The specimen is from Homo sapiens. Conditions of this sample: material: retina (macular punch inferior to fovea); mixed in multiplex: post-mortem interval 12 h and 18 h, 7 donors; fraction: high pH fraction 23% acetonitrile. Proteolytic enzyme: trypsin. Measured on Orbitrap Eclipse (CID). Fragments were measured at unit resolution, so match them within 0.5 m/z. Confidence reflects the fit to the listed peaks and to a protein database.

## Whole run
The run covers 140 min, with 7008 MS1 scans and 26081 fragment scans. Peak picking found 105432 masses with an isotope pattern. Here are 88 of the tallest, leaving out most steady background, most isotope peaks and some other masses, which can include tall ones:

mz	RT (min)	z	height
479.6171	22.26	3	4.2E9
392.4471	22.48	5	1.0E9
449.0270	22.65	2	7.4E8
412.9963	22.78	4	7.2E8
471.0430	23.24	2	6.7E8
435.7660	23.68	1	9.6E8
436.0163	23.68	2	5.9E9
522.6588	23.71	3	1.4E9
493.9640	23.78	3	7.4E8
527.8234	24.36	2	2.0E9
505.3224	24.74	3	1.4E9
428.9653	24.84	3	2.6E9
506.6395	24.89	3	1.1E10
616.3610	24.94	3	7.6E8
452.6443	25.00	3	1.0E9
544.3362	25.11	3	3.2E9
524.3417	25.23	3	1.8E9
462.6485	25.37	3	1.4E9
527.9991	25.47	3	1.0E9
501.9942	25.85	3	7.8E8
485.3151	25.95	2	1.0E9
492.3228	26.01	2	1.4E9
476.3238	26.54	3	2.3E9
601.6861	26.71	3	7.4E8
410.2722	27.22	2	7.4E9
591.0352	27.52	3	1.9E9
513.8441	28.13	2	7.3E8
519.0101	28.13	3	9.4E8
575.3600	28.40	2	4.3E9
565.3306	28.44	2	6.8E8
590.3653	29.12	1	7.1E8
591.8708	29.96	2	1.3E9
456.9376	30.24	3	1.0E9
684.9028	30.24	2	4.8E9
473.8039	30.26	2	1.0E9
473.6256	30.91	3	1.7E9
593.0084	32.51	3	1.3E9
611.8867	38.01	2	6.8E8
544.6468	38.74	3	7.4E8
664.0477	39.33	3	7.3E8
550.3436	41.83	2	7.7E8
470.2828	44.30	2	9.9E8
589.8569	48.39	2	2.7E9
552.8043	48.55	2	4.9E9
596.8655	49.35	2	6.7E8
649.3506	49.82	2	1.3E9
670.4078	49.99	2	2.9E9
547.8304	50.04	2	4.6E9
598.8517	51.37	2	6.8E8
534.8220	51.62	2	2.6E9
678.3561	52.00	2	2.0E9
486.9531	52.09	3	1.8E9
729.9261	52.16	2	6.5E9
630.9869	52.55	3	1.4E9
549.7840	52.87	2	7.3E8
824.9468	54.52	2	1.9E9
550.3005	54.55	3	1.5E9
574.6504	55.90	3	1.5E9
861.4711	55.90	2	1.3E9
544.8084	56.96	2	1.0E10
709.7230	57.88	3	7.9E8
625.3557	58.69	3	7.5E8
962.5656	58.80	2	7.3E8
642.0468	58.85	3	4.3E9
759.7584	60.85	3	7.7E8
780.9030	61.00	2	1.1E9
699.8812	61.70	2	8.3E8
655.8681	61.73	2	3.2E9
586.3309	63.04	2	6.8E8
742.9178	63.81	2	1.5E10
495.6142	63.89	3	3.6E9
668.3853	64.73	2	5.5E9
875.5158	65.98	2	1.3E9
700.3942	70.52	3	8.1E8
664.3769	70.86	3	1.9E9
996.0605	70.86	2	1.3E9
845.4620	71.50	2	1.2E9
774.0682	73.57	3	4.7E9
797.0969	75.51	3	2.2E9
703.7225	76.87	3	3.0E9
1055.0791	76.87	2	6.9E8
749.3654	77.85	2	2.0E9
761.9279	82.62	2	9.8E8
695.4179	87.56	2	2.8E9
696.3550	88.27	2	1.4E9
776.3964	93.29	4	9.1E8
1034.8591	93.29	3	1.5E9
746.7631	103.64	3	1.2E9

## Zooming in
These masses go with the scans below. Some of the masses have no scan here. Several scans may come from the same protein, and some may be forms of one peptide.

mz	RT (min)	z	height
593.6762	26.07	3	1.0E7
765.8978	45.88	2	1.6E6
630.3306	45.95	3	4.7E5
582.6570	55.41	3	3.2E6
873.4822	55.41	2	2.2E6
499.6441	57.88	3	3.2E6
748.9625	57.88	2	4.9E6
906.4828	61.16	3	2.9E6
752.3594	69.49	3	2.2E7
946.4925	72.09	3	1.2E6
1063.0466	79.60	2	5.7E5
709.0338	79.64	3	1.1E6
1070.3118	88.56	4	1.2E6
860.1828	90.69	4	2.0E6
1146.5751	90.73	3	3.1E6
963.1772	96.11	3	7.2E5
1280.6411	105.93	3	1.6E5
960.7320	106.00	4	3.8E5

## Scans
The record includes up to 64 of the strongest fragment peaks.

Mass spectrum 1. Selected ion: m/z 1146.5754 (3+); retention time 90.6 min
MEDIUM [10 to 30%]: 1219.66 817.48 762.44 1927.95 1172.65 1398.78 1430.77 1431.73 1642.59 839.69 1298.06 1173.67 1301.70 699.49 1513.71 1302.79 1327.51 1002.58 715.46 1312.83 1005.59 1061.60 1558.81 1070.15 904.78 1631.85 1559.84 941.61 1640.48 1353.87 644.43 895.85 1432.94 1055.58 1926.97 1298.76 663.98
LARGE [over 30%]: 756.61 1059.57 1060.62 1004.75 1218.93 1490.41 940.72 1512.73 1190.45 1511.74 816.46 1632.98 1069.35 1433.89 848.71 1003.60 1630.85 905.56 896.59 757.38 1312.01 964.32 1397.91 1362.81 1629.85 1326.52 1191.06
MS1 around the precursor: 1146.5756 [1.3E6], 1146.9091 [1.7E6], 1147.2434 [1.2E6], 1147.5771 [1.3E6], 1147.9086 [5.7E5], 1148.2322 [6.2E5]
Suggested sequence: (tmtpro)-REGDVAAC(cam)YANPSLAQEELGWTAALGLDR (99%)
Matched peaks:
  644.43 y(6)+
  663.98 b(9)++
  699.49 b(10)++
  715.46 y(7)+
  756.61 b(11)++
  762.44 b(4)+
  816.46 y(8)+
  817.48 y(8)+ isotope
  848.71 b(13)++
  904.78 b(14)++
  940.72 b(15)++
  964.32 y(18)++
  1002.58 y(9)+
  1003.60 b(7)+
  1004.75 b(16)++
  1059.57 y(10)+
  1060.62 y(10)+ isotope
  1069.35 b(17)++
  1172.65 y(11)+
  1190.45 b(19)++
  1218.93 b(20)++
  1301.70 y(12)+
  1302.79 y(12)+ isotope
  1312.01 b(21)++
  1326.52 b(9)+
  1327.51 b(9)+ isotope
  1397.91 b(23)++
  1430.77 y(13)+
  1431.73 y(13)+ isotope
  1511.74 b(11)+
  1512.73 b(11)+ isotope
  1558.81 y(14)+
  1559.84 y(14)+ isotope
  1629.85 y(15)+
  1630.85 y(15)+ isotope
  1926.97 y(18)+

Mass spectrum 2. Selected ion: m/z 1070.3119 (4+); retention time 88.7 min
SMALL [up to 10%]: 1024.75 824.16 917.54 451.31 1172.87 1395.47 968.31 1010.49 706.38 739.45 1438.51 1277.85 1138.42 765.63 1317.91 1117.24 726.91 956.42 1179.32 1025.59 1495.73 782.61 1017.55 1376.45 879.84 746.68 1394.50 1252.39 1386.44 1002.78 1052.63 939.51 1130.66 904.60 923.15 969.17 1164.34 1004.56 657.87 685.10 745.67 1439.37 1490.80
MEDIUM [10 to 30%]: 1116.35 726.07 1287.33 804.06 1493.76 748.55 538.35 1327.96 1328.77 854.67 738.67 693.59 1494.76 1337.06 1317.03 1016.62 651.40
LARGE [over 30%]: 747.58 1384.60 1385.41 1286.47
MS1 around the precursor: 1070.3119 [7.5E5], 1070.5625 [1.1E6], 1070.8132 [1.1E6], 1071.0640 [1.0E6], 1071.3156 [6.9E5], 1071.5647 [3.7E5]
Suggested sequence: (tmtpro)-INSSPNVNTTASGVEDLNIIQVTIPDDDN(deam)ERLSK(tmtpro) (65%); or (tmtpro)-INSSPNVNTTASGVEDLNIIQVTIPDDDNER(cit)LSK(tmtpro) (20%)
Positional isomers that this scan does not fully resolve.
Matched peaks (top candidate):
  451.31 y(1)+
  538.35 y(2)+
  651.40 y(3)+
  706.38 b(4)+
  747.58 y(10)++
  804.06 y(11)++
  824.16 b(14)++
  854.67 y(12)++
  917.54 b(6)+
  1016.62 b(7)+
  1017.55 b(7)+ isotope
  1024.75 y(15)++
  1116.35 b(19)++
  1130.66 b(8)+
  1172.87 b(20)++
  1252.39 y(19)++
  1286.47 b(22)++
  1317.03 y(20)++
  1327.96 b(23)-H2O++
  1337.06 b(23)++
  1384.60 b(24)-H2O++
  1490.80 b(12)+
  1493.76 y(10)+
  1494.76 y(10)+ isotope

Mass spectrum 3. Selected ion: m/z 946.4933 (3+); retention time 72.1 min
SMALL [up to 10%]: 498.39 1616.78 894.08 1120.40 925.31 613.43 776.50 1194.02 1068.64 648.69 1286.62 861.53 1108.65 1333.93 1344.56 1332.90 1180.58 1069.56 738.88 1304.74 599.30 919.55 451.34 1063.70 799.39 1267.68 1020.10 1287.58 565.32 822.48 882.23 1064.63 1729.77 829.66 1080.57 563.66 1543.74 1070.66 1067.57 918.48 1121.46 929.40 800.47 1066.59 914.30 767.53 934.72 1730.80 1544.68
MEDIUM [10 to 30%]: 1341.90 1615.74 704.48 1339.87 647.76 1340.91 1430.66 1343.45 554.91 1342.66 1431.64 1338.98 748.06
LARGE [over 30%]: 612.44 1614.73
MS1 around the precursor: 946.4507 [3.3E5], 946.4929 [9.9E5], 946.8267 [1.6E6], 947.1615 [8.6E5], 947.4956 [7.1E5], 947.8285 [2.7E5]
Suggested sequence: (tmtpro)-K(tmtpro)EELN(deam)AISGPNEFAEFYNR (99%)
Matched peaks:
  498.39 b(3)++
  554.91 b(4)++
  599.30 y(4)+
  612.44 b(5)++
  647.76 b(6)++
  704.48 b(7)++
  748.06 b(8)++
  776.50 b(9)++
  799.39 y(6)+
  882.23 b(11)++
  929.40 y(7)-NH3+
  1020.10 b(13)++
  1108.65 b(4)+
  1120.40 b(15)++
  1286.62 y(10)+
  1287.58 y(10)+ isotope
  1343.45 y(11)+
  1344.56 y(11)+ isotope
  1430.66 y(12)+
  1431.64 y(12)+ isotope
  1543.74 y(13)+
  1544.68 y(13)+ isotope
  1614.73 y(14)+
  1615.74 y(14)+ isotope
  1729.77 y(15)+
  1730.80 y(15)+ isotope

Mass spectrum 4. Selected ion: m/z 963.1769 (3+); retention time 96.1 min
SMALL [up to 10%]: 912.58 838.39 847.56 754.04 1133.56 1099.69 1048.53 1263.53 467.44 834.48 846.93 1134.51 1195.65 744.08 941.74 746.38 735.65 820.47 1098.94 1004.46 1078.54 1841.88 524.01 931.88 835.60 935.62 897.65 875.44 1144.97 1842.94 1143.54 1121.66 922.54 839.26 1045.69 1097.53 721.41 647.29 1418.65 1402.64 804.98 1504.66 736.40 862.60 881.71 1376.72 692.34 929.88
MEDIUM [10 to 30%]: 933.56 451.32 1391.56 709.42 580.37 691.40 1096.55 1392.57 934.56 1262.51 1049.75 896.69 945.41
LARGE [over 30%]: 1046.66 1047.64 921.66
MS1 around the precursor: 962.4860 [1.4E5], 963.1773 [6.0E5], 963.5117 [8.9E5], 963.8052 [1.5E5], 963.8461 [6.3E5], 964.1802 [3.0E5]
Suggested sequence: (tmtpro)-VTSELVIPSEFWVEEEEEK(tmtpro) (99%)
Matched peaks:
  451.32 y(1)+
  467.44 b(6)++
  580.37 y(2)+
  691.40 y(3)-H2O+ or y(8)++
  709.42 y(3)+
  721.41 b(4)+
  754.04 b(11)++
  834.48 b(5)+
  838.39 y(4)+
  839.26 y(4)+ isotope
  846.93 b(12)++
  896.69 b(13)++
  912.58 y(12)-H2O++
  921.66 y(12)++
  933.56 b(6)+
  934.56 b(6)+ isotope
  1046.66 b(7)+
  1047.64 b(7)+ isotope
  1078.54 y(6)-H2O+
  1096.55 y(6)+
  1097.53 y(6)+ isotope
  1195.65 y(7)+
  1841.88 y(12)+
  1842.94 y(12)+ isotope

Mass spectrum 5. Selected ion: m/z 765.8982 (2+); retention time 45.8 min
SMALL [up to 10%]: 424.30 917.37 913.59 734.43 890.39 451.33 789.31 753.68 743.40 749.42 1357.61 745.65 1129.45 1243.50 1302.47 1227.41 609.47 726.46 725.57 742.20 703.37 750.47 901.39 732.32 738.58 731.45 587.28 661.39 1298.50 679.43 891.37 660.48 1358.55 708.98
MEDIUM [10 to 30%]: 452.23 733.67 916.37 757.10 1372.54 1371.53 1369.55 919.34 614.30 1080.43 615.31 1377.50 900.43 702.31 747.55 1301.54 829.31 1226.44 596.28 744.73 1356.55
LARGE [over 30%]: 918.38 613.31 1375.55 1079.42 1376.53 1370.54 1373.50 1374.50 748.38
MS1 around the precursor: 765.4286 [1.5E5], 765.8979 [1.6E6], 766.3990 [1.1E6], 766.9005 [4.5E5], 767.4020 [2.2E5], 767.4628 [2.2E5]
Suggested sequence: (tmtpro)-FYSSEPNNLR (99%)
Matched peaks:
  424.30 a(1)+
  452.23 b(1)+
  587.28 a(2)+
  596.28 y(5)-NH3+
  613.31 y(5)+
  614.30 y(5)+ isotope
  615.31 b(2)+
  702.31 b(3)+
  703.37 b(3)+ isotope
  742.20 y(6)+
  757.10 p-H2O++
  789.31 b(4)+
  829.31 y(7)+
  890.39 a(5)+
  900.43 b(5)-H2O+
  916.37 y(8)+
  917.37 y(8)+ isotope
  918.38 b(5)+
  919.34 b(5)+ isotope
  1079.42 y(9)+
  1080.43 y(9)+ isotope
  1129.45 b(7)+
  1226.44 b(8)-NH3+
  1227.41 b(8)-NH3+ isotope
  1243.50 b(8)+
  1356.55 b(9)+
  1357.61 b(9)+ isotope

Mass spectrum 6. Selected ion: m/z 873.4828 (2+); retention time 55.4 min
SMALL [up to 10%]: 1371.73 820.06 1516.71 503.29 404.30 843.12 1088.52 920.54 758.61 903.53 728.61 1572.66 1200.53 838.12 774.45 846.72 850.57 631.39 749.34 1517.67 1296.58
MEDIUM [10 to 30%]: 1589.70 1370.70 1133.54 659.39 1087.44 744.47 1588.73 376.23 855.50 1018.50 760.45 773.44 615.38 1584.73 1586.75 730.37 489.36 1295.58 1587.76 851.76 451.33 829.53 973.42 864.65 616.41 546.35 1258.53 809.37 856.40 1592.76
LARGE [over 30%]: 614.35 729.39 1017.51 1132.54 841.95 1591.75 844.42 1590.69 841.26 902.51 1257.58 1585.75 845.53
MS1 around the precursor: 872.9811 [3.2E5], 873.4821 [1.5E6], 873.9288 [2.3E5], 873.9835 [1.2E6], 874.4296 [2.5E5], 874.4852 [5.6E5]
Suggested sequence: (tmtpro)-ALGLNEN(deam)DYK(tmtpro) (99%)
Matched peaks:
  376.23 b(1)+
  451.33 y(1)+
  489.36 b(2)+
  546.35 b(3)+
  614.35 y(2)+
  615.38 y(2)+ isotope
  631.39 a(4)+
  659.39 b(4)+
  729.39 y(3)+
  730.37 y(3)+ isotope
  773.44 b(5)+
  774.45 b(5)+ isotope
  844.42 y(4)+
  864.65 p-H2O++
  902.51 b(6)+
  903.53 b(6)+ isotope
  973.42 y(5)+
  1017.51 b(7)+
  1018.50 b(7)+ isotope
  1087.44 y(6)+
  1088.52 y(6)+ isotope
  1132.54 b(8)+
  1133.54 b(8)+ isotope
  1200.53 y(7)+
  1257.58 y(8)+
  1258.53 y(8)+ isotope
  1295.58 b(9)+
  1296.58 b(9)+ isotope
  1370.70 y(9)+
  1371.73 y(9)+ isotope

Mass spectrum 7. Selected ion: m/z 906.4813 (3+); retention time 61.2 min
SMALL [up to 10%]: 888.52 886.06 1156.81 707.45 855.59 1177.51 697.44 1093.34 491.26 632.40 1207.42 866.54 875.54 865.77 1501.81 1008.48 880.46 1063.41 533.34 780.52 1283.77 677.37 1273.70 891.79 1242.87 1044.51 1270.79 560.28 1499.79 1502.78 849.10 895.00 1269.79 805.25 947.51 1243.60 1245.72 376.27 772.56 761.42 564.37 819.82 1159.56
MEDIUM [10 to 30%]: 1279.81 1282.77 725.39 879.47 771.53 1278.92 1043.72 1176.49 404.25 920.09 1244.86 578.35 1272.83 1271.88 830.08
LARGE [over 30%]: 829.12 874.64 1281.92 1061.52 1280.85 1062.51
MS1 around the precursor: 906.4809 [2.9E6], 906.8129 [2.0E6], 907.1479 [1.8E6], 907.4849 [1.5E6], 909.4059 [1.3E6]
Suggested sequence: (tmtpro)-TSALSDETK(tmtpro)N(deam)NWEVSALSR (95%)
Matched peaks:
  533.34 y(5)+
  564.37 b(3)+
  632.40 y(6)+
  677.37 b(4)+
  761.42 y(7)+
  771.53 b(9)++ or y(18)+++
  805.25 y(11)++
  829.12 b(10)++
  855.59 y(12)++
  879.47 b(6)+
  880.46 b(6)+ isotope
  886.06 b(11)++
  920.09 y(13)++
  947.51 y(8)+
  1008.48 b(7)+
  1043.72 b(13)++
  1061.52 y(9)+
  1062.51 y(9)+ isotope
  1093.34 b(14)++
  1156.81 y(18)++
  1159.56 y(10)-NH3+
  1176.49 y(10)+
  1177.51 y(10)+ isotope

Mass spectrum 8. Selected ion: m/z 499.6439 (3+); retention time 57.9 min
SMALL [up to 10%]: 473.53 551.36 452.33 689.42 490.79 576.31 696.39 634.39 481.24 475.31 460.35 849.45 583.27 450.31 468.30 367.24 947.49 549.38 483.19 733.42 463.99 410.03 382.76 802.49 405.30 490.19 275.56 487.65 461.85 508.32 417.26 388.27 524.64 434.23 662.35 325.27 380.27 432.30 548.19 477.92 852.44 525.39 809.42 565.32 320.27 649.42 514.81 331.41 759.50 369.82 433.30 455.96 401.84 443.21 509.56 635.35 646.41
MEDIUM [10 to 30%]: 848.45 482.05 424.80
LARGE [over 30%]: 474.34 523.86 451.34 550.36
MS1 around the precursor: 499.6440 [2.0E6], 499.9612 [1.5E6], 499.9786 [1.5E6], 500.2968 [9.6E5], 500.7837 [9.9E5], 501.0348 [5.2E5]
Suggested sequence: (tmtpro)-SEIVDVVK(tmtpro) (98%)
Matched peaks:
  367.24 b(4)++
  382.76 y(4)++
  424.80 b(5)++
  451.34 y(1)+
  452.33 y(1)+ isotope
  474.34 b(6)++
  523.86 b(7)++
  550.36 y(2)+
  551.36 y(2)+ isotope
  634.39 b(3)+
  635.35 b(3)+ isotope
  733.42 b(4)+
  848.45 b(5)+
  849.45 b(5)+ isotope
  947.49 b(6)+

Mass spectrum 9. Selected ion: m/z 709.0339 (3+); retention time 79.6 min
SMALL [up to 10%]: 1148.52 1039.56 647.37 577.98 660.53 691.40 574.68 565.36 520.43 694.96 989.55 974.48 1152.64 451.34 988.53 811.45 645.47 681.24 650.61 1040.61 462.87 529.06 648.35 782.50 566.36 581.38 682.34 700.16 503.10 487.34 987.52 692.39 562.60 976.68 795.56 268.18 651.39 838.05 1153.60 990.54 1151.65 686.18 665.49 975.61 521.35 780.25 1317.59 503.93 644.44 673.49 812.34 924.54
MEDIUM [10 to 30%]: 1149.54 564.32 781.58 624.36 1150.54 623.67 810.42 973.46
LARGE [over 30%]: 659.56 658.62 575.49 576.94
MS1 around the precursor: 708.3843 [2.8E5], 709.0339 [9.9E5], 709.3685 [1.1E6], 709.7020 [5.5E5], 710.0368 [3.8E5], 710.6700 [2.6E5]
Suggested sequence: (tmtpro)-TIYLEDIYVM(ox)PEYR (90%)
Matched peaks:
  487.34 y(7)++
  564.32 y(4)+
  565.36 y(4)+ isotope
  576.94 b(7)++
  658.62 b(8)++
  781.58 b(10)++
  795.56 b(4)+
  810.42 y(6)+
  811.45 y(6)+ isotope
  924.54 b(5)+
  973.46 y(7)+
  974.48 y(7)+ isotope
  1039.56 b(6)+
  1040.61 b(6)+ isotope
  1152.64 b(7)+
  1153.60 b(7)+ isotope

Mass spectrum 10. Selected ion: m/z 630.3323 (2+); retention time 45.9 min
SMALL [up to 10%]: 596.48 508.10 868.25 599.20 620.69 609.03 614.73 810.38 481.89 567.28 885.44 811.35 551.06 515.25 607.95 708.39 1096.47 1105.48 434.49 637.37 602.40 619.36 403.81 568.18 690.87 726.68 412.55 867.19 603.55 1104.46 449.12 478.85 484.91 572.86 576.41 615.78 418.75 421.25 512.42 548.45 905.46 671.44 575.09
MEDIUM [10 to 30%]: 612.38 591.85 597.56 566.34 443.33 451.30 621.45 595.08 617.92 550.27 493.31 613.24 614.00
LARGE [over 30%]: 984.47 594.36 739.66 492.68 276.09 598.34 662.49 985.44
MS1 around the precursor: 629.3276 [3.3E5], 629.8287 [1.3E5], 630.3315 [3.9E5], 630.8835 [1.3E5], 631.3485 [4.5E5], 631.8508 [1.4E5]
Suggested sequence: not identified

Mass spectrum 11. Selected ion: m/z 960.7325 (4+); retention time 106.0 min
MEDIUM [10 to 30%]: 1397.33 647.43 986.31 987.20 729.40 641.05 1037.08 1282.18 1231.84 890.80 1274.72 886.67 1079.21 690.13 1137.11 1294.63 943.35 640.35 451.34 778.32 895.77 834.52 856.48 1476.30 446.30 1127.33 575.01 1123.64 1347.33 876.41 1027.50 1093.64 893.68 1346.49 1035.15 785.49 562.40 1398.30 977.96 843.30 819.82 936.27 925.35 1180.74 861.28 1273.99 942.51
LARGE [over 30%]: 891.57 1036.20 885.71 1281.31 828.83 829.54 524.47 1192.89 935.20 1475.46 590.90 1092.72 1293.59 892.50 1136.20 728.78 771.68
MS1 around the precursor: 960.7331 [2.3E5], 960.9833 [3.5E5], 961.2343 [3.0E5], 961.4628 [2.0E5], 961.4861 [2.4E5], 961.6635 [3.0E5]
Suggested sequence: (tmtpro)-SEGEASEEGLYLDSEAVLDYVMTRPDLDK(tmtpro) (99%)
Matched peaks:
  446.30 y(5)++
  451.34 y(1)+
  524.47 y(6)++
  575.01 y(7)++
  640.35 y(8)++
  647.43 y(14)+++ or b(10)++
  690.13 y(9)++
  771.68 y(10)++
  778.32 b(5)+
  885.71 y(12)++
  891.57 y(5)+
  892.50 y(5)+ isotope
  935.20 y(13)++
  986.31 b(16)++
  1035.15 y(15)++
  1036.20 b(17)++
  1092.72 b(18)++
  1123.64 b(8)+
  1136.20 y(17)++
  1192.89 y(18)++
  1231.84 b(20)++
  1281.31 b(21)++
  1293.59 b(10)+
  1294.63 b(10)+ isotope
  1346.49 b(22)++
  1397.33 b(23)++
  1475.46 b(24)++

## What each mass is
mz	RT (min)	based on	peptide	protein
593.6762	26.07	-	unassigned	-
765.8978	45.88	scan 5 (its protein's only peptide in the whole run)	(tmtpro)-FYSSEPNNLR	EPB41L5 (rests on one peptide)
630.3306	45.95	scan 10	unassigned	-
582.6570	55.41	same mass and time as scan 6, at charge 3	(tmtpro)-ALGLNEN(deam)DYK(tmtpro)	MYO6
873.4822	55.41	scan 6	(tmtpro)-ALGLNEN(deam)DYK(tmtpro)	MYO6
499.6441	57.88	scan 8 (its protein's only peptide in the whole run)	(tmtpro)-SEIVDVVK(tmtpro)	ATP8A2 (rests on one peptide)
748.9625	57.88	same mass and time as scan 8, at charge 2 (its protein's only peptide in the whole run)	(tmtpro)-SEIVDVVK(tmtpro)	ATP8A2 (rests on one peptide)
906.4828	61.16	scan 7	(tmtpro)-TSALSDETK(tmtpro)N(deam)NWEVSALSR	PRKDC
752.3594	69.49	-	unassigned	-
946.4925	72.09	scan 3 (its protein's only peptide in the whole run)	(tmtpro)-K(tmtpro)EELN(deam)AISGPNEFAEFYNR	SF3A3 (rests on one peptide)
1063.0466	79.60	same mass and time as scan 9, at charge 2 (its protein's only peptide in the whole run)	(tmtpro)-TIYLEDIYVM(ox)PEYR	SAT2 (rests on one peptide)
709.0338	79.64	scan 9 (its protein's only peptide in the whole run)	(tmtpro)-TIYLEDIYVM(ox)PEYR	SAT2 (rests on one peptide)
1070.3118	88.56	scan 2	(tmtpro)-INSSPNVNTTASGVEDLNIIQVTIPDDDN(deam)ERLSK(tmtpro) (site uncertain)	GTF2I
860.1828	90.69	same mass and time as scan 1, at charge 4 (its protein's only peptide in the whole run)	(tmtpro)-REGDVAAC(cam)YANPSLAQEELGWTAALGLDR	GALE (rests on one peptide)
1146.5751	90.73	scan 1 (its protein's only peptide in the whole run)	(tmtpro)-REGDVAAC(cam)YANPSLAQEELGWTAALGLDR	GALE (rests on one peptide)
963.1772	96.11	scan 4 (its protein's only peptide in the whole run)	(tmtpro)-VTSELVIPSEFWVEEEEEK(tmtpro)	MKRN3 (rests on one peptide)
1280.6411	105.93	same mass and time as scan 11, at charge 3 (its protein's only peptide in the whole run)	(tmtpro)-SEGEASEEGLYLDSEAVLDYVMTRPDLDK(tmtpro)	ABHD13 (rests on one peptide)
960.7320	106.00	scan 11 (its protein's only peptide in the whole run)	(tmtpro)-SEGEASEEGLYLDSEAVLDYVMTRPDLDK(tmtpro)	ABHD13 (rests on one peptide)